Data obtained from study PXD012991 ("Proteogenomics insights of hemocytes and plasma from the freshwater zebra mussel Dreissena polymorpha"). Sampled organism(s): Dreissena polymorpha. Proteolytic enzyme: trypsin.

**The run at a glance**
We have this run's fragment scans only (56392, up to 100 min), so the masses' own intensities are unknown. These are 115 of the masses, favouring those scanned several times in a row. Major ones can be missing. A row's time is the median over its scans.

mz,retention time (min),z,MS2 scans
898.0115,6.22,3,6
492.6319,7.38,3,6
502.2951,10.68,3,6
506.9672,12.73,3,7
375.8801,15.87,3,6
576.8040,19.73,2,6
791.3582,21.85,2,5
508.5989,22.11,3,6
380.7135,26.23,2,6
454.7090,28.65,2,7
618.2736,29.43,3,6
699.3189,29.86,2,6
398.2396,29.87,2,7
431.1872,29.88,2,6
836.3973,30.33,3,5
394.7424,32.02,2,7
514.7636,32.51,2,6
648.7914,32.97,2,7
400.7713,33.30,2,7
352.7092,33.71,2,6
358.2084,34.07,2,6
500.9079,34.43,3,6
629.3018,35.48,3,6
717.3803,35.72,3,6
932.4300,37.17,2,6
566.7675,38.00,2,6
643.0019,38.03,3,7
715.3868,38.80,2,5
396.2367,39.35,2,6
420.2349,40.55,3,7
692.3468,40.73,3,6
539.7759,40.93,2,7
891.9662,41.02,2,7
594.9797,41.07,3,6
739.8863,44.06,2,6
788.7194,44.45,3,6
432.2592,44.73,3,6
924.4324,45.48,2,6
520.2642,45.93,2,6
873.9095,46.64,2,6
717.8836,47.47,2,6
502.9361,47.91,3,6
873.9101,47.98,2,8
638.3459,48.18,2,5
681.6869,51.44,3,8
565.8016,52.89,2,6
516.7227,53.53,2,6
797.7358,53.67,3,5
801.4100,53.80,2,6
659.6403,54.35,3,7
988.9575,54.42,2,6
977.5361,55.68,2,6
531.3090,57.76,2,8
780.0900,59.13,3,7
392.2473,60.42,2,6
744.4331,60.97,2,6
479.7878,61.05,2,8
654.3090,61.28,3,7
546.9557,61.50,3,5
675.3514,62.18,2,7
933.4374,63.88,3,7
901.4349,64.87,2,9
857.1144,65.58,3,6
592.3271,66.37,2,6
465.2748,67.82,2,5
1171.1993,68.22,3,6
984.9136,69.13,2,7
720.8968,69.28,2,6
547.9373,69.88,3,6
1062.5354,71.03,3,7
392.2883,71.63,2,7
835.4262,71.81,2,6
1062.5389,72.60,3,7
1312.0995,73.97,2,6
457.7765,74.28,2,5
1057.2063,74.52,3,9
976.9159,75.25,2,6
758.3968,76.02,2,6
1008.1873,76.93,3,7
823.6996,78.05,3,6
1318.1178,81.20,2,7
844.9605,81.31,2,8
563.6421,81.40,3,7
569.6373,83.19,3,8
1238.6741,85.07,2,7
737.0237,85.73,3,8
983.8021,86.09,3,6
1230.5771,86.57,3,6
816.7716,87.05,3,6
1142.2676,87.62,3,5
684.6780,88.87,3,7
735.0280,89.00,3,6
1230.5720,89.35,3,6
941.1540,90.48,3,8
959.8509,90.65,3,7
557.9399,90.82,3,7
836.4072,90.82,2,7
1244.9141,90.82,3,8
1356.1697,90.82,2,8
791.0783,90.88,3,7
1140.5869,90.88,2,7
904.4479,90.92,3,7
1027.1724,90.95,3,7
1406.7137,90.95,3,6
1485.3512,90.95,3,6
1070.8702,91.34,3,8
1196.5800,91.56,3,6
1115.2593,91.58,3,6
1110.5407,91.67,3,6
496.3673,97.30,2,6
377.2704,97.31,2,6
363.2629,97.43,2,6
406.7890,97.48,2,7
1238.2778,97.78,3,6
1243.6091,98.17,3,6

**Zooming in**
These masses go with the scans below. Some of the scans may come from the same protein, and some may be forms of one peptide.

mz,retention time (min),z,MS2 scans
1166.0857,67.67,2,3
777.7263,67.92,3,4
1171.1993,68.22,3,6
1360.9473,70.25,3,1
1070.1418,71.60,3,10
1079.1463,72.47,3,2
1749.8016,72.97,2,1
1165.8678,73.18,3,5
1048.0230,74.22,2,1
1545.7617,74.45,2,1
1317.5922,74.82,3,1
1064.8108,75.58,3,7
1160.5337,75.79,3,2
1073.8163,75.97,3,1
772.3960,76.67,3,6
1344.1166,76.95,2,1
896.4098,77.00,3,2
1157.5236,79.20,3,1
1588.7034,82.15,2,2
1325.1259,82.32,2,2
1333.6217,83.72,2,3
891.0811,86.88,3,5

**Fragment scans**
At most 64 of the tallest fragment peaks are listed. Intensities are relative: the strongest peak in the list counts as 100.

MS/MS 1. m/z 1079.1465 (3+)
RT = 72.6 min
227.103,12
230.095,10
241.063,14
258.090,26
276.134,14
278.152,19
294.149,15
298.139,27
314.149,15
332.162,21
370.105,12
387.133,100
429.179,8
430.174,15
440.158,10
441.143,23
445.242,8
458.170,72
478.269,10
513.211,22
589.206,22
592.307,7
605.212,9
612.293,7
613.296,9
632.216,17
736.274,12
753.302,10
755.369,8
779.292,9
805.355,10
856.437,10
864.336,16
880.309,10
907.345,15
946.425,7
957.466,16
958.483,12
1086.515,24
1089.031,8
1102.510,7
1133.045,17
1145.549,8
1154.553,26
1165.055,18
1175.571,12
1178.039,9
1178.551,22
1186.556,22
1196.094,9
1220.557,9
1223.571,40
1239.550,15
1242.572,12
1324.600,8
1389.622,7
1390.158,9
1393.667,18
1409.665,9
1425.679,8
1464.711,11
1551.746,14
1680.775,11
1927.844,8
Candidates, best first: no peptide assigned

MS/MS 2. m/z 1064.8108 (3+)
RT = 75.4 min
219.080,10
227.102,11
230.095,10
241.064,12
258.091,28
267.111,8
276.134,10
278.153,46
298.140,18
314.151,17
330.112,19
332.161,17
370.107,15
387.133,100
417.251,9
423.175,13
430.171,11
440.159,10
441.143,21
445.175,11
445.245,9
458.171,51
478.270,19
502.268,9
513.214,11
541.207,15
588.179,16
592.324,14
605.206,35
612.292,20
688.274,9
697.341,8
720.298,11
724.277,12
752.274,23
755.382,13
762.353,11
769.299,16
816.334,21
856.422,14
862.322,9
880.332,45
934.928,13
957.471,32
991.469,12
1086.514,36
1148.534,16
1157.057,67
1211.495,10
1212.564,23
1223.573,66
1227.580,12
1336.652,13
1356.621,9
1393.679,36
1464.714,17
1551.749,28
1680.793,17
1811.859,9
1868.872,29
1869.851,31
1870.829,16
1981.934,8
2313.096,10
Candidates, best first: not identified

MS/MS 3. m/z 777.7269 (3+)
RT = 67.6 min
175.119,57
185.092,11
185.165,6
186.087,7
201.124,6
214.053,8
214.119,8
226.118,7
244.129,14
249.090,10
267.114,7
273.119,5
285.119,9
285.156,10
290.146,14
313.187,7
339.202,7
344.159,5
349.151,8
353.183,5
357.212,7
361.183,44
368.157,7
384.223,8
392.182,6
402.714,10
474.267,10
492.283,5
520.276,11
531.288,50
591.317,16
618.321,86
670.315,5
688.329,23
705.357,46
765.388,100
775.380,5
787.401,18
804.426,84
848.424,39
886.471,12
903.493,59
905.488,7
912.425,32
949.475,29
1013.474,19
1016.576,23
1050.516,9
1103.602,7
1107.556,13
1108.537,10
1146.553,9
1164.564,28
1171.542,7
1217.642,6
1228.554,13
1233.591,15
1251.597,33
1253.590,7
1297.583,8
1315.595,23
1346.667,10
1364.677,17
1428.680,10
Candidates, best first:
1. KDLYANVVLSGGTTM[+15.9949]FSGIADR: 99%
Peak labels: [(175.119, "y1"), (186.087, "int AN"), (201.124, "int LS"), (214.119, "int NV"), (226.118, "b2-H2O"), (244.129, "b2"), (249.090, "int TM[+15.9949]"), (273.119, "y2-NH3"), (285.156, "int ANV"), (290.146, "y2"), (313.187, "int NVV"), (339.202, "b3-H2O"), (344.159, "y3-NH3"), (349.151, "int YAN"), (353.183, "b6(2+)"), (357.212, "b3"), (361.183, "y3"), (384.223, "int ANVV"), (392.182, "int DLY"), (402.714, "b7(2+)"), (474.267, "y4"), (492.283, "a4"), (520.276, "b4"), (531.288, "y5"), (591.317, "b5"), (618.321, "y6"), (688.329, "b6-NH3"), (705.357, "b6"), (765.388, "y7"), (775.380, "b15-NH3(2+)"), (787.401, "b7-NH3"), (804.426, "b7"), (848.424, "b16-H2O(2+)"), (886.471, "b8-NH3"), (903.493, "b8"), (912.425, "y8"), (949.475, "y9-CH4SO"), (1013.474, "y9"), (1016.576, "b9"), (1050.516, "y10-CH4SO"), (1103.602, "b10"), (1164.564, "y12-CH4SO"), (1171.542, "y11"), (1217.642, "b12"), (1228.554, "y12"), (1251.597, "y13-CH4SO"), (1297.583, "y13-H2O"), (1315.595, "y13"), (1364.677, "y14-CH4SO"), (1428.680, "y14")]

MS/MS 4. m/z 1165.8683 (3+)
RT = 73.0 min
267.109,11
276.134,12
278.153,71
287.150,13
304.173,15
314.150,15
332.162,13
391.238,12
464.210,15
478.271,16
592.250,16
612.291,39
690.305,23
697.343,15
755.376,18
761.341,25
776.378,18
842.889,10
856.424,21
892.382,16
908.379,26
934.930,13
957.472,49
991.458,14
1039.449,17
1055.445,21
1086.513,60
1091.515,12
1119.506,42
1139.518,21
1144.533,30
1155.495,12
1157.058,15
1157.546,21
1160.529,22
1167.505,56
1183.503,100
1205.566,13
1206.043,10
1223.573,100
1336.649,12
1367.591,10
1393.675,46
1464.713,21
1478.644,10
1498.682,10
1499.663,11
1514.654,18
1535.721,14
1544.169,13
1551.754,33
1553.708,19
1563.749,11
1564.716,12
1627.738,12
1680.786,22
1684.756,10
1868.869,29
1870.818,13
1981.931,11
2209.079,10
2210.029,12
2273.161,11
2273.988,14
Candidates, best first:
1. FRC[+57.0215]PEAM[+15.9949]FQPSFLGMESAGIHETTYNSIMK: 85%
2. FRC[+57.0215]PESMFQPSFLGMESAGIHETTYNSIMK: 10%
Peak labels (first sequence): [(267.109, "int HE"), (276.134, "int FQ"), (278.153, "y2"), (287.150, "b2-NH3"), (304.173, "b2"), (314.150, "int PSF-H2O"), (332.162, "int PSF"), (391.238, "y3"), (464.210, "b3"), (478.271, "y4"), (592.250, "b9(2+)"), (612.291, "y10(2+)"), (690.305, "b5"), (697.343, "y12(2+)"), (755.376, "y6"), (761.341, "b6"), (776.378, "y14(2+)"), (842.889, "b14(2+)"), (856.424, "y7"), (908.379, "b7"), (934.930, "y17(2+)"), (957.472, "y8"), (991.458, "y18(2+)"), (1055.445, "b8"), (1086.513, "y9"), (1119.506, "b9-CH4SO"), (1144.533, "precursor-CH4SO(3+)"), (1157.058, "y21(2+)"), (1183.503, "b9"), (1223.573, "y10"), (1336.649, "y11"), (1367.591, "b11"), (1393.675, "y12"), (1464.713, "y13"), (1514.654, "b12"), (1544.169, "b27-H2O(2+)"), (1551.754, "y14"), (1563.749, "b13-CH4SO"), (1627.738, "b13"), (1680.786, "y15"), (1684.756, "b14"), (1868.869, "y17"), (1981.931, "y18")]

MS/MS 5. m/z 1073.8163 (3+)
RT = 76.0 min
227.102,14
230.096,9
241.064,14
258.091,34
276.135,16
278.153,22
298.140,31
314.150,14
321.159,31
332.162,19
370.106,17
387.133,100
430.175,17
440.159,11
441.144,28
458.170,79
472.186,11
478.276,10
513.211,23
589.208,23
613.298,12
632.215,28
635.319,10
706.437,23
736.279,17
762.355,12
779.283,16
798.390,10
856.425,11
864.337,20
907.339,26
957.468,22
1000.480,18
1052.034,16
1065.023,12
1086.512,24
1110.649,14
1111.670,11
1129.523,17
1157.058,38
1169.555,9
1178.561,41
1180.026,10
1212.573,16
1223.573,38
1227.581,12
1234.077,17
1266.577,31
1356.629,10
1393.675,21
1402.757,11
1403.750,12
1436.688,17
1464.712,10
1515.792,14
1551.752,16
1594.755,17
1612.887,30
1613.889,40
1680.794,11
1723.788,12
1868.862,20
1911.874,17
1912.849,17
Candidates, best first: no confident match

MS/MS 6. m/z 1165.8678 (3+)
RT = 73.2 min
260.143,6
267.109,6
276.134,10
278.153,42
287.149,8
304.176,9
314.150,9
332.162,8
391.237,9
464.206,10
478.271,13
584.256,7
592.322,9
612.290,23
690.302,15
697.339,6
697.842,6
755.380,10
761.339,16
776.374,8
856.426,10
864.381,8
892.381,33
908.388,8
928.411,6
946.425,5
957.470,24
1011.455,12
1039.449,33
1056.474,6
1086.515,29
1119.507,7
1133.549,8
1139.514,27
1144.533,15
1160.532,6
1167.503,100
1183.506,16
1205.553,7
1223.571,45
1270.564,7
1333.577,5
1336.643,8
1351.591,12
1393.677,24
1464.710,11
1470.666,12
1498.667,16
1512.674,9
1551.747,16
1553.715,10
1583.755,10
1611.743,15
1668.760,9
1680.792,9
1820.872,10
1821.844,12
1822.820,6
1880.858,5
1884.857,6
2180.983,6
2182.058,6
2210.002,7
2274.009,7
Same precursor as scan 4 and at about the same time. A modification may sit on another residue here, which would move the fragments between the two sites. The peaks in common include that scan's y10(2+), y11, y12, y12(2+), y13, y14, y14(2+) and y15.
Candidates, best first:
1. FRC[+57.0215]PEAMFQPSFLGM[+15.9949]ESAGIHETTYNSIMK: 99%
Peak labels: [(260.143, "y2-H2O"), (267.109, "int HE"), (276.134, "int FQ"), (278.153, "y2"), (287.149, "b2-NH3"), (304.176, "b2"), (314.150, "int PSF-H2O"), (332.162, "int PSF"), (391.237, "y3"), (464.206, "b3"), (478.271, "y4"), (584.256, "b9(2+)"), (612.290, "y10(2+)"), (690.302, "b5"), (697.339, "y12(2+)"), (697.842, "y12(2+) M+1"), (755.380, "y6"), (761.339, "b6"), (776.374, "y14(2+)"), (856.426, "y7"), (864.381, "a7"), (892.381, "b7"), (957.470, "y8"), (1011.455, "a8"), (1039.449, "b8"), (1086.515, "y9"), (1139.514, "a9"), (1144.533, "precursor-CH4SO(3+)"), (1167.503, "b9"), (1205.553, "b21(2+)"), (1223.571, "y10"), (1333.577, "b11-H2O"), (1336.643, "y11"), (1351.591, "b11"), (1393.677, "y12"), (1464.710, "y13"), (1470.666, "a12"), (1498.667, "b12"), (1551.747, "y14"), (1583.755, "a13"), (1611.743, "b13"), (1668.760, "b14"), (1680.792, "y15"), (1884.857, "y17")]

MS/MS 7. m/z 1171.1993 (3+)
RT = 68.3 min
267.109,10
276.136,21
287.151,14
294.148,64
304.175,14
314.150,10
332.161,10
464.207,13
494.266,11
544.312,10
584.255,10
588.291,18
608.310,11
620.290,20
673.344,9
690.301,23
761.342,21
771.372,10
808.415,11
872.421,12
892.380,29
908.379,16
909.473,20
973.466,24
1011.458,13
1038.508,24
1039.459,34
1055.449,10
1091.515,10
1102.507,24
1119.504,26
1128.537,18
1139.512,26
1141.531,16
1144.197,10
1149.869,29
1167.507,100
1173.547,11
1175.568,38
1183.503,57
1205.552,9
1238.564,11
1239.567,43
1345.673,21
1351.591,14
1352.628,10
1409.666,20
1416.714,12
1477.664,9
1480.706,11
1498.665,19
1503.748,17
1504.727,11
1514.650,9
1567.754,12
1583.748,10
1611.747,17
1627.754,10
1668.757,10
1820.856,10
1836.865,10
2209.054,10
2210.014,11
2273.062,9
Candidates, best first: unidentified

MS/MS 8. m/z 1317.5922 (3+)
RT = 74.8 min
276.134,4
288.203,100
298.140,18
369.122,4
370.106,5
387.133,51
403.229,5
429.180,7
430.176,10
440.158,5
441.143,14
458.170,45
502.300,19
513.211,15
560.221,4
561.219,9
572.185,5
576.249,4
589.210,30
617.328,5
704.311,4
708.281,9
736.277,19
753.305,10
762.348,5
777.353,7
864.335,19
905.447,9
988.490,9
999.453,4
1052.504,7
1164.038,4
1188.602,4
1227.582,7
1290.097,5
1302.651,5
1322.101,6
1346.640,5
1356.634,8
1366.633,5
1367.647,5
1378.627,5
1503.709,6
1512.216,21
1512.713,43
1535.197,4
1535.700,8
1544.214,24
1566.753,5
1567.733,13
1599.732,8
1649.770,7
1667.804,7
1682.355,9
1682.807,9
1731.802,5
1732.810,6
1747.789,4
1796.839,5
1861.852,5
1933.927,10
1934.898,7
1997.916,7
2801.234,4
Candidates, best first:
1. C[+57.0215]PEAMFQPSFLGMESAGIHETTYNSIM[+15.9949]KC[+57.0215]DVDIR: 99%
Peak labels: [(276.134, "int FQ"), (288.203, "y2"), (298.140, "int PEA"), (369.122, "b3-H2O"), (387.133, "b3"), (403.229, "y3"), (429.180, "int PEAM"), (430.176, "a4"), (440.158, "b4-H2O"), (458.170, "b4"), (502.300, "y4"), (561.219, "a5"), (576.249, "int PEAMF"), (589.210, "b5"), (617.328, "y5"), (704.311, "int PEAMFQ"), (708.281, "a6"), (736.277, "b6"), (777.353, "y6"), (864.335, "b7"), (905.447, "y7"), (988.490, "y8-CH4SO"), (999.453, "y16(2+)"), (1188.602, "y10-CH4SO"), (1290.097, "y23-CH4SO(2+)"), (1302.651, "y11-CH4SO"), (1322.101, "y23(2+)"), (1346.640, "y24-CH4SO(2+)"), (1366.633, "y11"), (1367.647, "y11 M+1"), (1378.627, "y24(2+)"), (1512.216, "y27-CH4SO(2+)"), (1512.713, "y27-CH4SO(2+) M+1"), (1535.197, "y27-H2O(2+)"), (1535.700, "y27-NH3(2+)"), (1544.214, "y27(2+)"), (1566.753, "y13-CH4SO"), (1599.732, "y28-NH3(2+)"), (1667.804, "y14-CH4SO"), (1731.802, "y14"), (1732.810, "y14 M+1"), (1796.839, "y15-CH4SO"), (1997.916, "y16")]

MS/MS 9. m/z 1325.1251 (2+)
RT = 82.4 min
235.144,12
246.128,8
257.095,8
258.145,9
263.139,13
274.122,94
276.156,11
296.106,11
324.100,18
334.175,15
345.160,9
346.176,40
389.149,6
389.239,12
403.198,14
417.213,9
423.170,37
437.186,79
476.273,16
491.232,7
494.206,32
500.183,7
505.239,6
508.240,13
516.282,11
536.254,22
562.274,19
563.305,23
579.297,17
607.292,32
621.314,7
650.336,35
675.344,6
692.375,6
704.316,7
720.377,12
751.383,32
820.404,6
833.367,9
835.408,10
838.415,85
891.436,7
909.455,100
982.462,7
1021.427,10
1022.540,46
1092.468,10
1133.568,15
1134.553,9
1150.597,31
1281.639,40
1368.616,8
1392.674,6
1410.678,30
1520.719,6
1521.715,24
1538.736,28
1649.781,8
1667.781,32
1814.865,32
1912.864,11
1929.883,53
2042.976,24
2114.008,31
Candidates, best first:
1. LC[+57.0215]YVALDFEQEMQIASTSSSLEK: 99%
Peak labels: [(235.144, "int YV-CO"), (246.128, "a2"), (258.145, "y2-H2O"), (263.139, "int YV"), (274.122, "b2"), (276.156, "y2"), (296.106, "int C[+57.0215]Y-CO"), (324.100, "int C[+57.0215]Y"), (334.175, "int YVA"), (389.149, "int QEM"), (389.239, "y3"), (423.170, "int C[+57.0215]YV"), (437.186, "b3"), (476.273, "y4"), (494.206, "int C[+57.0215]YVA"), (536.254, "b4"), (563.305, "y5"), (579.297, "a5"), (607.292, "b5"), (650.336, "y6"), (720.377, "b6"), (751.383, "y7"), (820.404, "y8-H2O"), (835.408, "b7"), (838.415, "y8"), (891.436, "y9-H2O"), (909.455, "y9"), (982.462, "b8"), (1022.540, "y10"), (1133.568, "y11-NH3"), (1150.597, "y11"), (1281.639, "y12"), (1368.616, "b11"), (1392.674, "y13-H2O"), (1410.678, "y13"), (1520.719, "y14-H2O"), (1521.715, "y14-NH3"), (1538.736, "y14"), (1649.781, "y15-H2O"), (1667.781, "y15"), (1814.865, "y16"), (1912.864, "y17-NH3"), (1929.883, "y17"), (2042.976, "y18"), (2114.008, "y19")]

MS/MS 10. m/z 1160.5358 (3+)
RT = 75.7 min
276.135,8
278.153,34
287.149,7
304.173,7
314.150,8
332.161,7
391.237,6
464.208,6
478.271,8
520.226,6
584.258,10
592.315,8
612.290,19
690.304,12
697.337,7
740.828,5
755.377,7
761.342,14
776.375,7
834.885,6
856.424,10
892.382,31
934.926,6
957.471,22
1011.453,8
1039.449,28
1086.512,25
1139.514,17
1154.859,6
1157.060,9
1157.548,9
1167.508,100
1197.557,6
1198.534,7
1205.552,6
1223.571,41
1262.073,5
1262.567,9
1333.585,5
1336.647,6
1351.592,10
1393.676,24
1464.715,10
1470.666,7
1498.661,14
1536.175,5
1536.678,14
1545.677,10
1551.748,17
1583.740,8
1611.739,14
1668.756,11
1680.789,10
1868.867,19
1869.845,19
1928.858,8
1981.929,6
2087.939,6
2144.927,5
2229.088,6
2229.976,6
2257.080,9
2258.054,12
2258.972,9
Against scan 6, this peptide measures about 16.00 Da lighter. The peaks in common include that scan's y10(2+), y11, y12, y12(2+), y13, y14, y14(2+) and y15. Shifted by that mass, divided by the ion's charge: that scan's b21(2+) to 1197.557, y17 to 1868.867.
Candidates, best first:
1. FRC[+57.0215]PEAMFQPSFLGMESAGIHETTYNSIMK: 99%
Peak labels: [(276.135, "int FQ"), (278.153, "y2"), (287.149, "b2-NH3"), (304.173, "b2"), (314.150, "int PSF-H2O"), (332.161, "int PSF"), (391.237, "y3"), (464.208, "b3"), (478.271, "y4"), (520.226, "b8(2+)"), (584.258, "b9(2+)"), (592.315, "y5"), (612.290, "y10(2+)"), (690.304, "b5"), (697.337, "y12(2+)"), (740.828, "b12-H2O(2+)"), (755.377, "y6"), (761.342, "b6"), (776.375, "y14(2+)"), (834.885, "b14(2+)"), (856.424, "y7"), (892.382, "b7"), (934.926, "y17(2+)"), (957.471, "y8"), (1011.453, "a8"), (1039.449, "b8"), (1086.512, "y9"), (1139.514, "a9"), (1154.859, "precursor-NH3(3+)"), (1157.060, "y21(2+)"), (1167.508, "b9"), (1197.557, "b21(2+)"), (1205.552, "y10-H2O"), (1223.571, "y10"), (1262.073, "b22(2+)"), (1262.567, "b22(2+) M+1"), (1333.585, "b11-H2O"), (1336.647, "y11"), (1351.592, "b11"), (1393.676, "y12"), (1464.715, "y13"), (1470.666, "a12"), (1498.661, "b12"), (1536.175, "b27-H2O(2+)"), (1536.678, "b27-NH3(2+)"), (1551.748, "y14"), (1583.740, "a13"), (1611.739, "b13"), (1668.756, "b14"), (1680.789, "y15"), (1868.867, "y17"), (1928.858, "b16"), (1981.929, "y18")]

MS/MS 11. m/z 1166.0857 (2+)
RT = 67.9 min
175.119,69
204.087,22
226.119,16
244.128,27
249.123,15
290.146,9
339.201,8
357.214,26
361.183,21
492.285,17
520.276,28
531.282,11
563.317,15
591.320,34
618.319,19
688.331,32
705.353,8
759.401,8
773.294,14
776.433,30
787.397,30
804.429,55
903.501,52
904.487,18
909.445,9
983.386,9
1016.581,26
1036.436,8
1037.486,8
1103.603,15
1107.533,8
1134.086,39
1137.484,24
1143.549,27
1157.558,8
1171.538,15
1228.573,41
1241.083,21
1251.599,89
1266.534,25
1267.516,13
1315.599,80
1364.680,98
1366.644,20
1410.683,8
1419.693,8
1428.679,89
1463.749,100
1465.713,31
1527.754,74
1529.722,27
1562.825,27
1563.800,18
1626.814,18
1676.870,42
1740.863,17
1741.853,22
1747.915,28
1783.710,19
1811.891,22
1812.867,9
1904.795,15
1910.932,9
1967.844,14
The same neutral mass as scan 3, in a different charge state and at about the same time. The peaks in common include scan 3's y2, y3, y5, y6, y11, y12, y13 and y14.
Candidates, best first:
1. KDLYANVVLSGGTTM[+15.9949]FSGIADR: 99%
Peak labels: [(175.119, "y1"), (226.119, "b2-H2O"), (244.128, "b2"), (290.146, "y2"), (339.201, "b3-H2O"), (357.214, "b3"), (361.183, "y3"), (492.285, "a4"), (520.276, "b4"), (531.282, "y5"), (563.317, "a5"), (591.320, "b5"), (618.319, "y6"), (688.331, "b6-NH3"), (705.353, "b6"), (776.433, "a7"), (787.397, "b7-NH3"), (804.429, "b7"), (903.501, "b8"), (1016.581, "b9"), (1103.603, "b10"), (1134.086, "precursor-CH4SO(2+)"), (1157.558, "precursor-NH3(2+)"), (1171.538, "y11"), (1228.573, "y12"), (1251.599, "y13-CH4SO"), (1315.599, "y13"), (1364.680, "y14-CH4SO"), (1410.683, "y14-H2O"), (1428.679, "y14"), (1463.749, "y15-CH4SO"), (1527.754, "y15"), (1562.825, "y16-CH4SO"), (1626.814, "y16"), (1676.870, "y17-CH4SO"), (1740.863, "y17"), (1741.853, "y17 M+1"), (1811.891, "y18")]

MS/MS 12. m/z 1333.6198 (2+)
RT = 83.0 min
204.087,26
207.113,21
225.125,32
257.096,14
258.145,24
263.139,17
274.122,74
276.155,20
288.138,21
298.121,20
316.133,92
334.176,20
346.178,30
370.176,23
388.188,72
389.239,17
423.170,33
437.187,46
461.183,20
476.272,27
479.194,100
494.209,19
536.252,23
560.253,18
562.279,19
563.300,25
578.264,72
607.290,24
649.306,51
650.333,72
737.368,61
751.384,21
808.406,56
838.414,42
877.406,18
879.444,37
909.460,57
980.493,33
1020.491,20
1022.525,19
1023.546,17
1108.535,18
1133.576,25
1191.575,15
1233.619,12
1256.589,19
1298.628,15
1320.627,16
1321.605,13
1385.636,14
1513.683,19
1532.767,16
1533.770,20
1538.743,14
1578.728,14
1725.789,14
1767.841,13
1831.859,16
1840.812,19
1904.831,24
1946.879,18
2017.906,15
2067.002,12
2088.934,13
Relative to scan 9, this peptide measures about 16.99 Da heavier. The peaks in common include that scan's y3, y4, y5, y6, y7, y8, y9 and y10. Shifted by that mass: scan 9's y12 to 1298.628, y16 to 1831.859, y17 to 1946.879.
Candidates, best first:
1. LC[+57.0215]YVALDFEQEM[+15.9949]Q[+0.9840]IASTSSSLEK: 60%
2. LC[+57.0215]YVALDFEQEM[+15.9949]QIASTSSSLEK via the M+1 peak: 25%
3. LC[+57.0215]YVALDFEQ[+0.9840]EM[+15.9949]QIASTSSSLEK: 15%
Peak labels (first sequence): [(258.145, "y2-H2O"), (274.122, "b2"), (276.155, "y2"), (334.176, "int YVA"), (389.239, "y3"), (423.170, "int C[+57.0215]YV"), (437.187, "b3"), (476.272, "y4"), (494.209, "int C[+57.0215]YVA"), (536.252, "b4"), (563.300, "y5"), (607.290, "b5"), (650.333, "y6"), (751.384, "y7"), (838.414, "y8"), (909.460, "y9"), (1022.525, "y10"), (1133.576, "y11-H2O"), (1298.628, "y12"), (1831.859, "y16"), (1946.879, "y17")]

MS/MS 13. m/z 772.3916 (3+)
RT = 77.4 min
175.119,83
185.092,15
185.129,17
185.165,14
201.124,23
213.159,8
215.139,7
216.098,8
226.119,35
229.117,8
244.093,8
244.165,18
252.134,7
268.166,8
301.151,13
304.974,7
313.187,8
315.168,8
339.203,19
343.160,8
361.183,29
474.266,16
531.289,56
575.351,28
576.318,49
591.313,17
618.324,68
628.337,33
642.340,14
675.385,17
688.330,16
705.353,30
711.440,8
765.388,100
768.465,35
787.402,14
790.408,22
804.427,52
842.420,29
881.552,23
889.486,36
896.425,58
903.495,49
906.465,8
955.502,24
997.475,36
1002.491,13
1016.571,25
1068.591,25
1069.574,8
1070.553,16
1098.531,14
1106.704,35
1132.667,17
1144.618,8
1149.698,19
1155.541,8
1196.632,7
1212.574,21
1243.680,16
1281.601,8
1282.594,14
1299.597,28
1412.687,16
Relative to scan 11, this peptide measures about 16.00 Da lighter. The peaks in common include that scan's b6, b7, b8, b9, y1, y3, y5 and y6. Moved by the same mass: scan 11's y11 to 1155.541, y12 to 1212.574, y13 to 1299.597, y14 to 1412.687.
Candidates, best first:
1. KDLYANVVLSGGTTMFSGIADR: 99%
Peak labels: [(175.119, "y1"), (185.129, "int IA"), (185.165, "int VL-CO"), (201.124, "int LS"), (213.159, "int VL"), (216.098, "int GGT"), (226.119, "b2-H2O"), (229.117, "int DL"), (301.151, "y6-NH3(2+)"), (313.187, "int NVV"), (315.168, "int LSGG"), (339.203, "b3-H2O"), (361.183, "y3"), (474.266, "y4"), (531.289, "y5"), (591.313, "b5"), (618.324, "y6"), (688.330, "b6-NH3"), (705.353, "b6"), (765.388, "y7"), (787.402, "b7-NH3"), (804.427, "b7"), (896.425, "y8"), (903.495, "b8"), (997.475, "y9"), (1016.571, "b9"), (1098.531, "y10"), (1155.541, "y11"), (1212.574, "y12"), (1281.601, "y13-H2O"), (1282.594, "y13-NH3"), (1299.597, "y13"), (1412.687, "y14")]

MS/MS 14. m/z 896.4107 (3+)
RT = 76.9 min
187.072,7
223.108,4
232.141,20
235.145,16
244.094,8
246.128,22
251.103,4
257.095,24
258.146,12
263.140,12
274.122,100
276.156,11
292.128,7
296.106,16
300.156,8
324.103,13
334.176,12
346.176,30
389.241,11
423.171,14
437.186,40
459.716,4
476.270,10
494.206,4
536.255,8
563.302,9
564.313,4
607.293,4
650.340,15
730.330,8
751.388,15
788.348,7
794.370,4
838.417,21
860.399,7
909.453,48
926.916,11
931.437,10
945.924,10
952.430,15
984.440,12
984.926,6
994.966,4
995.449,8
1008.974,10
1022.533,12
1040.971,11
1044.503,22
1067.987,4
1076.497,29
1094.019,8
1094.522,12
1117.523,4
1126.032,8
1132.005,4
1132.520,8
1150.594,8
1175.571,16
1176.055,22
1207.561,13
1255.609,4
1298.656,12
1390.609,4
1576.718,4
Against scan 9, this peptide measures about 37.97 Da heavier. Recurring here: scan 9's y4, y5, y6, y7, y8, y9, y10 and y11. Shifted by that mass: scan 9's y14 to 1576.718.
Candidates, best first:
1. LC[+57.0215]YVALDFEQEM[+15.9949]QIASTSSSLEK, carrying a sodium ion in place of a proton (+21.982 Da) at an undetermined site: 90%
Peak labels: [(235.145, "int YV-CO"), (246.128, "a2"), (258.146, "y2-H2O"), (263.140, "int YV"), (274.122, "b2"), (276.156, "y2"), (296.106, "int C[+57.0215]Y-CO"), (300.156, "int ALD"), (324.103, "int C[+57.0215]Y"), (334.176, "int YVA"), (389.241, "y3"), (423.171, "int C[+57.0215]YV"), (437.186, "b3"), (476.270, "y4"), (494.206, "int C[+57.0215]YVA"), (536.255, "b4"), (563.302, "y5"), (607.293, "b5"), (650.340, "y6"), (751.388, "y7"), (838.417, "y8"), (909.453, "y9"), (926.916, "y16(2+)"), (952.430, "y17-CH4SO(2+)"), (984.440, "y17(2+)"), (1008.974, "y18-CH4SO(2+)"), (1022.533, "y10"), (1040.971, "y18(2+)"), (1067.987, "y19-NH3(2+)"), (1076.497, "y19(2+)"), (1117.523, "y20-NH3(2+)"), (1126.032, "y20(2+)"), (1150.594, "y11"), (1207.561, "y21(2+)"), (1390.609, "b11"), (1576.718, "y14")]

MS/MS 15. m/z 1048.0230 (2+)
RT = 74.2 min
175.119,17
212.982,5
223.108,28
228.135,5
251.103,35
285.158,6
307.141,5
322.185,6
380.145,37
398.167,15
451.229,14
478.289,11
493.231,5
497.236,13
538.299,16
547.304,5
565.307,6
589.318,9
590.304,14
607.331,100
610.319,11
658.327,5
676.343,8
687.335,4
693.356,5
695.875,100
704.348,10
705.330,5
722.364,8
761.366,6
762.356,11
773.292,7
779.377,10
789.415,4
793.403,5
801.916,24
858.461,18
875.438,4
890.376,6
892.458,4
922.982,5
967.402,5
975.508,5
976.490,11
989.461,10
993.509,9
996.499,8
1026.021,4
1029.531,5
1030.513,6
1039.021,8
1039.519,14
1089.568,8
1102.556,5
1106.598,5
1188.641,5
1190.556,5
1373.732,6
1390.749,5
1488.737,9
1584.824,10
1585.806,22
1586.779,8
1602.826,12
Candidates, best first:
1. SYELPDGQVITIGN[+0.9840]ERFR: 99%
Peak labels: [(175.119, "y1"), (223.108, "a2"), (228.135, "int QV"), (251.103, "b2"), (285.158, "int GQV"), (322.185, "y2"), (380.145, "b3"), (398.167, "int PDGQ"), (478.289, "y3"), (493.231, "b4"), (497.236, "int PDGQV"), (589.318, "y4-H2O"), (590.304, "y4-NH3"), (607.331, "y4"), (610.319, "int PDGQVI"), (695.875, "y12(2+)"), (704.348, "y5-H2O"), (705.330, "y5-NH3"), (722.364, "y5"), (761.366, "y6-H2O"), (762.356, "y6-NH3"), (779.377, "y6"), (793.403, "y14-NH3(2+)"), (801.916, "y14(2+)"), (858.461, "y15(2+)"), (875.438, "y7-NH3"), (890.376, "b8"), (892.458, "y7"), (922.982, "y16(2+)"), (975.508, "y8-H2O"), (976.490, "y8-NH3"), (989.461, "b9"), (993.509, "y8"), (1039.021, "precursor-H2O(2+)"), (1039.519, "precursor-NH3(2+)"), (1089.568, "y9-NH3"), (1102.556, "b10"), (1106.598, "y9"), (1188.641, "y10-NH3"), (1373.732, "y12-NH3"), (1390.749, "y12"), (1488.737, "b14"), (1584.824, "y14-H2O"), (1585.806, "y14-NH3"), (1602.826, "y14")]

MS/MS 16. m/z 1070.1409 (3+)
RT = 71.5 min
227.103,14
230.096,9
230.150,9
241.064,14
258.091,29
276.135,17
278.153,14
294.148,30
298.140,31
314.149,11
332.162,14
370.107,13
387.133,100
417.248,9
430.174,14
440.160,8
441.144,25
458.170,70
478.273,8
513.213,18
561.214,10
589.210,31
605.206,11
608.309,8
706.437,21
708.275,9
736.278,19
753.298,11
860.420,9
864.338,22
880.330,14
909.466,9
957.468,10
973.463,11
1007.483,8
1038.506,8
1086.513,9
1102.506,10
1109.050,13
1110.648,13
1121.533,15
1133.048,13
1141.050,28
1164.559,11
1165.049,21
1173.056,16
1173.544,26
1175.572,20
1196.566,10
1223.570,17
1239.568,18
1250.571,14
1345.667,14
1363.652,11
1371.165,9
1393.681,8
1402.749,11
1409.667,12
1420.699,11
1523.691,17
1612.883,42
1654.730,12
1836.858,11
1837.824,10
Relative to scan 8, the neutral mass is about 742.35 Da lighter. The peaks in common include that scan's b3, b4, b5, b6 and b7. Shifted by that mass, divided by the ion's charge: that scan's y27(2+) to 1173.056 (y21(2+) here).
Candidates, best first:
1. C[+57.0215]PEAMFQPSFLGM[+15.9949]ESAGIHETTYNSIM[+15.9949]K: 90%
Peak labels: [(230.096, "a2"), (230.150, "y2-CH4SO"), (258.091, "b2"), (294.148, "y2"), (298.140, "int PEA"), (314.149, "int PSF-H2O"), (332.162, "int PSF"), (387.133, "b3"), (430.174, "a4"), (440.160, "b4-H2O"), (458.170, "b4"), (561.214, "a5"), (589.210, "b5"), (608.309, "y5"), (736.278, "b6"), (864.338, "b7"), (909.466, "y8-CH4SO"), (973.463, "y8"), (1038.506, "y9-CH4SO"), (1102.506, "y9"), (1141.050, "y21-CH4SO(2+)"), (1173.056, "y21(2+)"), (1175.572, "y10-CH4SO"), (1239.568, "y10"), (1345.667, "y12-CH4SO"), (1409.667, "y12")]

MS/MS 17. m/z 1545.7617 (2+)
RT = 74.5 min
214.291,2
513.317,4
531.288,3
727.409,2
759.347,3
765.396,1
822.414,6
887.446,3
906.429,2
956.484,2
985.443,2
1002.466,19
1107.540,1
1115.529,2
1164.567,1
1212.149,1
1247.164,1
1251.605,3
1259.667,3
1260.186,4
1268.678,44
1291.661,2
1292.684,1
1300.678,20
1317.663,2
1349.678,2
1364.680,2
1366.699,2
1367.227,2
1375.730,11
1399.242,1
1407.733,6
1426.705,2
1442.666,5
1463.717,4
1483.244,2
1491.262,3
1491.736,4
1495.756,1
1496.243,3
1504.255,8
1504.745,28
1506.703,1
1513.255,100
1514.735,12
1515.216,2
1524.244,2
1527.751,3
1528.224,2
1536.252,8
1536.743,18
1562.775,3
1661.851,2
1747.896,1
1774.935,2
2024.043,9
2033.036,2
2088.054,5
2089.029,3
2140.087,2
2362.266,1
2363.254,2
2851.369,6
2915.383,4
Candidates, best first:
1. C[+57.0215]DVDIRKDLYANVVLSGGTTM[+15.9949]FSGIADR via the M+1 peak: 90%
Peak labels: [(513.317, "int DIRK"), (531.288, "y5"), (759.347, "b6"), (765.396, "y7"), (822.414, "b14-H2O(2+)"), (887.446, "b7"), (985.443, "b8-NH3"), (1002.466, "b8"), (1164.567, "y12-CH4SO"), (1251.605, "y13-CH4SO"), (1268.678, "y24-CH4SO(2+)"), (1291.661, "y24-H2O(2+)"), (1300.678, "y24(2+)"), (1349.678, "b11"), (1364.680, "y14-CH4SO"), (1375.730, "y26-CH4SO(2+)"), (1399.242, "y26-NH3(2+)"), (1407.733, "y26(2+)"), (1463.717, "b12"), (1513.255, "precursor-CH4SO(2+)"), (1527.751, "y15"), (1536.252, "precursor-H2O(2+)"), (1536.743, "precursor-NH3(2+)"), (1562.775, "b13"), (1661.851, "b14"), (1747.896, "y18-CH4SO"), (1774.935, "b15"), (2024.043, "y20-CH4SO"), (2088.054, "y20"), (2915.383, "b27")]

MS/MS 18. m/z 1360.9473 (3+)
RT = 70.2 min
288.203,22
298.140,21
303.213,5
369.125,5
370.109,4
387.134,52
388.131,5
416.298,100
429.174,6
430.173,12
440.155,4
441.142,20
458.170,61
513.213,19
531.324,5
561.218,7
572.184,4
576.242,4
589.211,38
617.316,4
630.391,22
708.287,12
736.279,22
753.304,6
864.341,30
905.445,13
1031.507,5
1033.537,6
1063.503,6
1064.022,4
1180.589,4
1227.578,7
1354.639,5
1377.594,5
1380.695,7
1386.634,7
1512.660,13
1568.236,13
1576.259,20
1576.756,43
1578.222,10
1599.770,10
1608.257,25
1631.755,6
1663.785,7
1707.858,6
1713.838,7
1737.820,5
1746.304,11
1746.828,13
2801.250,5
Candidates, best first:
1. C[+57.0215]PEAMFQPSFLGMESAGIHETTYNSIM[+15.9949]KC[+57.0215]DVDIRK via the M+2 peak: 70%
2. C[+57.0215]PEAMFQPSFLGMESAGIHETTYN[+0.9840]SIM[+15.9949]KC[+57.0215]DVDIRK via the M+1 peak: 10%
3. C[+57.0215]PEAMFQ[+0.9840]PSFLGMESAGIHETTYNSIM[+15.9949]KC[+57.0215]DVDIRK via the M+1 peak: 5%
Peak labels (first sequence): [(298.140, "int PEA"), (303.213, "y2"), (369.125, "b3-H2O"), (387.134, "b3"), (416.298, "y3"), (430.173, "a4"), (440.155, "b4-H2O"), (458.170, "b4"), (531.324, "y4"), (561.218, "a5"), (589.211, "b5"), (630.391, "y5"), (708.287, "a6"), (736.279, "b6"), (864.341, "b7"), (905.445, "y7"), (1031.507, "y17-CH4SO(2+)"), (1033.537, "y8"), (1063.503, "y17(2+)"), (1180.589, "y9"), (1227.578, "y21(2+)"), (1380.695, "y11"), (1576.259, "y28-CH4SO(2+)"), (1576.756, "y28-CH4SO(2+) M+1"), (1608.257, "y28(2+)"), (1663.785, "y29-NH3(2+)")]

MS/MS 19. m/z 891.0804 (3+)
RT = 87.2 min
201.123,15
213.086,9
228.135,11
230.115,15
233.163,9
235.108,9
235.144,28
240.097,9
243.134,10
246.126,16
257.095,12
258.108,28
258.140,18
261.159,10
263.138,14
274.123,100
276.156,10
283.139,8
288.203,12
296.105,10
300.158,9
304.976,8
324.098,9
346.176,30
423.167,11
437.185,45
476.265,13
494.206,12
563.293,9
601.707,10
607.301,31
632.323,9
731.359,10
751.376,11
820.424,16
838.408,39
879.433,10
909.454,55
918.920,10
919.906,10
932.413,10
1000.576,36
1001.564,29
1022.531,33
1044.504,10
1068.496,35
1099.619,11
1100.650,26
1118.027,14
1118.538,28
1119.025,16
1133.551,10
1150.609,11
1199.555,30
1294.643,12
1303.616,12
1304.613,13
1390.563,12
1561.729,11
Against scan 14, the neutral mass is about 15.99 Da lighter. The peaks in common include that scan's y2, y4, y5, y7, y8, y9, y10 and y11. Moved by the same mass, divided by the ion's charge: scan 14's y16(2+) to 918.920, y19(2+) to 1068.496, y20(2+) to 1118.027, y21(2+) to 1199.555.
Candidates, best first:
1. LC[+57.0215]YVALDFEQEMQIASTSSSLEK plus a sodium ion in place of a proton (+21.982 Da), site not determined: 90%
Peak labels: [(201.123, "int SL"), (230.115, "int QE-CO"), (235.144, "int YV-CO"), (240.097, "int QE-H2O"), (243.134, "int LE"), (246.126, "a2"), (258.108, "int QE"), (263.138, "int YV"), (274.123, "b2"), (276.156, "y2"), (423.167, "int C[+57.0215]YV"), (437.185, "b3"), (476.265, "y4"), (494.206, "int C[+57.0215]YVA"), (563.293, "y5"), (607.301, "b5"), (632.323, "y6-H2O"), (751.376, "y7"), (838.408, "y8"), (909.454, "y9"), (918.920, "y16(2+)"), (1022.531, "y10"), (1068.496, "y19(2+)"), (1118.027, "y20(2+)"), (1118.538, "y20(2+) M+1"), (1133.551, "y11-NH3"), (1150.609, "y11"), (1199.555, "y21(2+)")]

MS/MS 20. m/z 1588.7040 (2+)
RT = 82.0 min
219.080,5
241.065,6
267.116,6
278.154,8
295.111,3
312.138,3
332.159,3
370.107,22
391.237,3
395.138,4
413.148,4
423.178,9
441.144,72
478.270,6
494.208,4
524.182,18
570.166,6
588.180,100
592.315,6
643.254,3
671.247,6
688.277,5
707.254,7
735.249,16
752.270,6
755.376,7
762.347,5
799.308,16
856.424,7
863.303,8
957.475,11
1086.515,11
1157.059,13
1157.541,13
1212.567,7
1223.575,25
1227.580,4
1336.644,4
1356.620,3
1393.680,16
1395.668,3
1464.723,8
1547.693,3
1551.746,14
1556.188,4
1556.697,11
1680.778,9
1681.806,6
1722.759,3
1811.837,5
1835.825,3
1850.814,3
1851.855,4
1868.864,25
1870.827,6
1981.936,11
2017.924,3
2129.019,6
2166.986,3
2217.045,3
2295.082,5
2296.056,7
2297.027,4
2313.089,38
Relative to scan 10, the neutral mass is about 303.19 Da lighter. Shared peaks include that scan's y11, y12, y13, y14, y15, y17, y18 and y21(2+).
Candidates, best first:
1. C[+57.0215]PEAMFQPSFLGMESAGIHETTYNSIMK: 90%
Peak labels: [(278.154, "y2"), (332.159, "int PSF"), (391.237, "y3"), (478.270, "y4"), (592.315, "y5"), (755.376, "y6"), (856.424, "y7"), (957.475, "y8"), (1086.515, "y9"), (1157.059, "y21(2+)"), (1212.567, "y22-NH3(2+)"), (1223.575, "y10"), (1336.644, "y11"), (1393.680, "y12"), (1395.668, "y25(2+)"), (1464.723, "y13"), (1551.746, "y14"), (1680.778, "y15"), (1811.837, "y16"), (1868.864, "y17"), (1981.936, "y18"), (2129.019, "y19"), (2295.082, "y21-H2O"), (2296.056, "y21-NH3"), (2313.089, "y21")]

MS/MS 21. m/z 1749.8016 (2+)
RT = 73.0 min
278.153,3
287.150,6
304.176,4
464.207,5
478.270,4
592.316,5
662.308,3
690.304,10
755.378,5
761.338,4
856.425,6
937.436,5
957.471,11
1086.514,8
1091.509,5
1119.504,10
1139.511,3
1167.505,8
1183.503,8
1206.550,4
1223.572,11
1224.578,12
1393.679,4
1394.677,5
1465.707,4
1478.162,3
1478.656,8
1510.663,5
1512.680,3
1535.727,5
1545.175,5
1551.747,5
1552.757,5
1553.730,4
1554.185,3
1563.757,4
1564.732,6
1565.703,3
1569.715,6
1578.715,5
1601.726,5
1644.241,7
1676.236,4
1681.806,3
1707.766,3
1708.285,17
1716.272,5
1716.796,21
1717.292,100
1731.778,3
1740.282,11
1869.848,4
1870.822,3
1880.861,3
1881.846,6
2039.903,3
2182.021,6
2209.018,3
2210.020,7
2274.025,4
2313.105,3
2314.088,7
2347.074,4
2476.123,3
Candidates, best first:
1. FRC[+57.0215]PEAM[+15.9949]FQPSFLGMESAGIHETTYNSIMK via the M+3 peak: 80%
2. FRC[+57.0215]PEAMFQPSFLGM[+15.9949]ESAGIHETTYNSIMK via the M+3 peak: 15%
Peak labels (first sequence): [(278.153, "y2"), (287.150, "b2-NH3"), (304.176, "b2"), (464.207, "b3"), (478.270, "y4"), (592.316, "y5"), (662.308, "a5"), (690.304, "b5"), (755.378, "y6"), (761.338, "b6"), (856.425, "y7"), (957.471, "y8"), (1086.514, "y9"), (1119.504, "b9-CH4SO"), (1183.503, "b9"), (1206.550, "y10-NH3"), (1223.572, "y10"), (1224.578, "y10 M+1"), (1393.679, "y12"), (1394.677, "y12 M+1"), (1551.747, "y14"), (1552.757, "y14 M+1"), (2209.018, "b20-CH4SO"), (2210.020, "b20-CH4SO M+1"), (2313.105, "y21")]

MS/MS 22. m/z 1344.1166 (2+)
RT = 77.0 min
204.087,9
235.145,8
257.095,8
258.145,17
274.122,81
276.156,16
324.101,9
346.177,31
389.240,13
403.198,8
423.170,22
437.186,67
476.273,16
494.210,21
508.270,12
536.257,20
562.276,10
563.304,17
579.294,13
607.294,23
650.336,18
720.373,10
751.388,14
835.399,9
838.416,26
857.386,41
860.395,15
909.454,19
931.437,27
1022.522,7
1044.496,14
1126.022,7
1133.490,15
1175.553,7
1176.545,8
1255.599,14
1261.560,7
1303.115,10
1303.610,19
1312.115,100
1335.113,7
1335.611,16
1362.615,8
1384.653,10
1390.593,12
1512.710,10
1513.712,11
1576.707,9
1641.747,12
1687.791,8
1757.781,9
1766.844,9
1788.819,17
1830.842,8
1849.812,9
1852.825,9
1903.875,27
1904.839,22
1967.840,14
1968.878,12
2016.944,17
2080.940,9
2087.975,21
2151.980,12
The same neutral mass as scan 14, at another charge and at about the same time. Shared peaks include that scan's y4, y5, y6, y7, y8, y9, y14 and y20(2+).
Candidates, best first:
1. LC[+57.0215]YVALDFEQEM[+15.9949]QIASTSSSLEK + a sodium ion in place of a proton (+21.982 Da) (site open): 90%
Peak labels: [(258.145, "y2-H2O"), (274.122, "b2"), (276.156, "y2"), (324.101, "int C[+57.0215]Y"), (389.240, "y3"), (423.170, "int C[+57.0215]YV"), (437.186, "b3"), (476.273, "y4"), (494.210, "int C[+57.0215]YVA"), (536.257, "b4"), (563.304, "y5"), (579.294, "a5"), (607.294, "b5"), (650.336, "y6"), (720.373, "b6"), (751.388, "y7"), (835.399, "b7"), (838.416, "y8"), (909.454, "y9"), (1126.022, "y20(2+)"), (1312.115, "precursor-CH4SO(2+)"), (1335.113, "precursor-H2O(2+)"), (1335.611, "precursor-NH3(2+)"), (1384.653, "y13-CH4SO"), (1390.593, "b11"), (1512.710, "y14-CH4SO"), (1513.712, "y14-CH4SO M+1"), (1576.707, "y14"), (1788.819, "y16-CH4SO"), (1849.812, "b15"), (1852.825, "y16"), (1967.840, "y17"), (2016.944, "y18-CH4SO"), (2080.940, "y18"), (2087.975, "y19-CH4SO"), (2151.980, "y19")]

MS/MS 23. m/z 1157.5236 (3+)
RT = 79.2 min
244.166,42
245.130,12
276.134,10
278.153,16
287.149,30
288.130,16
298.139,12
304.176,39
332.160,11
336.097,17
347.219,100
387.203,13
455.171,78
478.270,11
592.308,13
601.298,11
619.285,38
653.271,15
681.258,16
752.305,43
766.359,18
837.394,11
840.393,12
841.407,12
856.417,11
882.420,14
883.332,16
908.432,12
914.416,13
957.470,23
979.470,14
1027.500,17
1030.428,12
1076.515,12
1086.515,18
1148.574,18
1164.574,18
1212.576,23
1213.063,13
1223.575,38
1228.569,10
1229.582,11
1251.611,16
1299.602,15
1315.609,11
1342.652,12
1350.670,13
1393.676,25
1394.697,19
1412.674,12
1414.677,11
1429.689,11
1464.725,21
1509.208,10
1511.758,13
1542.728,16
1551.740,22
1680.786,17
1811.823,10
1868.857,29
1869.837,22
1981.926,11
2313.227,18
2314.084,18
Relative to scan 10, the neutral mass is about 9.04 Da lighter. Recurring here: that scan's y9, y10, y12, y13, y14, y15, y17 and y18. Shifted by that mass: scan 10's b3 to 455.171, b5 to 681.258, b6 to 752.305, b7 to 883.332, b8 to 1030.428.
Candidates, best first:
1. FRC[+47.9847]PEAMFQPSFLGMESAGIHETTYNSIMK: 90%
Peak labels: [(245.130, "int IM"), (276.134, "int FQ"), (278.153, "y2"), (287.149, "b2-NH3"), (298.139, "int PEA"), (304.176, "b2"), (332.160, "int PSF"), (455.171, "b3"), (478.270, "y4"), (592.308, "y5"), (653.271, "a5"), (681.258, "b5"), (752.305, "b6"), (856.417, "y7"), (883.332, "b7"), (957.470, "y8"), (1030.428, "b8"), (1086.515, "y9"), (1212.576, "y22-NH3(2+)"), (1223.575, "y10"), (1393.676, "y12"), (1464.725, "y13"), (1551.740, "y14"), (1680.786, "y15"), (1811.823, "y16"), (1868.857, "y17"), (1981.926, "y18")]

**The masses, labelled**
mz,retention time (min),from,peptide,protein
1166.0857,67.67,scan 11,KDLYANVVLSGGTTM[+15.9949]FSGIADR,Actin (A0A9D4QYS5)
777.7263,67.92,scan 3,KDLYANVVLSGGTTM[+15.9949]FSGIADR,Actin (A0A9D4QYS5)
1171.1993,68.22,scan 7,unknown,-
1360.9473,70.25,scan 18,C[+57.0215]PEAMFQPSFLGMESAGIHETTYNSIM[+15.9949]KC[+57.0215]DVDIRK via the M+2 peak (uncertain),Actin (A0A9D4QYS5)
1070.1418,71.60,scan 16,C[+57.0215]PEAMFQPSFLGM[+15.9949]ESAGIHETTYNSIM[+15.9949]K,Actin (A0A9D4QYS5)
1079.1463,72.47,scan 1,unknown,-
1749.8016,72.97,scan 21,FRC[+57.0215]PEAM[+15.9949]FQPSFLGMESAGIHETTYNSIMK via the M+3 peak (site uncertain),Actin (A0A9D4QYS5)
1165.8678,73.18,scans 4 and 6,FRC[+57.0215]PEAMFQPSFLGM[+15.9949]ESAGIHETTYNSIMK,Actin (A0A9D4QYS5)
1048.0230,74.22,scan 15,SYELPDGQVITIGN[+0.9840]ERFR,Actin (A0A9D4QYS5)
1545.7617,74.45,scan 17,C[+57.0215]DVDIRKDLYANVVLSGGTTM[+15.9949]FSGIADR via the M+1 peak,Actin (A0A9D4QYS5)
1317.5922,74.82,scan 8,C[+57.0215]PEAMFQPSFLGMESAGIHETTYNSIM[+15.9949]KC[+57.0215]DVDIR,Actin (A0A9D4QYS5)
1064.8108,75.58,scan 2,unknown,-
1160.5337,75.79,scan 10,FRC[+57.0215]PEAMFQPSFLGMESAGIHETTYNSIMK,Actin (A0A9D4QYS5)
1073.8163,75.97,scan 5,unknown,-
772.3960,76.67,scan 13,KDLYANVVLSGGTTMFSGIADR,Actin (A0A9D4QYS5)
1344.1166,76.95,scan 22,LC[+57.0215]YVALDFEQEM[+15.9949]QIASTSSSLEK + a sodium ion in place of a proton (+21.982 Da) (site open),Actin (A0A9D4QYS5)
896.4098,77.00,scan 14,"LC[+57.0215]YVALDFEQEM[+15.9949]QIASTSSSLEK, carrying a sodium ion in place of a proton (+21.982 Da) at an undetermined site",Actin (A0A9D4QYS5)
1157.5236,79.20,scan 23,FRC[+47.9847]PEAMFQPSFLGMESAGIHETTYNSIMK,Actin (A0A9D4QYS5)
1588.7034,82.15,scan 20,C[+57.0215]PEAMFQPSFLGMESAGIHETTYNSIMK,Actin (A0A9D4QYS5)
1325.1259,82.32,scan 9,LC[+57.0215]YVALDFEQEMQIASTSSSLEK,Actin (A0A9D4QYS5)
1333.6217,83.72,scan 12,LC[+57.0215]YVALDFEQEM[+15.9949]Q[+0.9840]IASTSSSLEK (modification uncertain),Actin (A0A9D4QYS5)
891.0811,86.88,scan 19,"LC[+57.0215]YVALDFEQEMQIASTSSSLEK, carrying a sodium ion in place of a proton (+21.982 Da) at an undetermined site",Actin (A0A9D4QYS5)

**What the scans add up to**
- Scans 3, 4, 6, 8, 9, 10, 11, 12, 13, 14, 15, 16, 17, 18, 19, 20, 21, 22 and 23: 8 peptides of Actin (DPMN_090958, A0A9D4QYS5). These scans cover residues 217-313 of its 376 residues.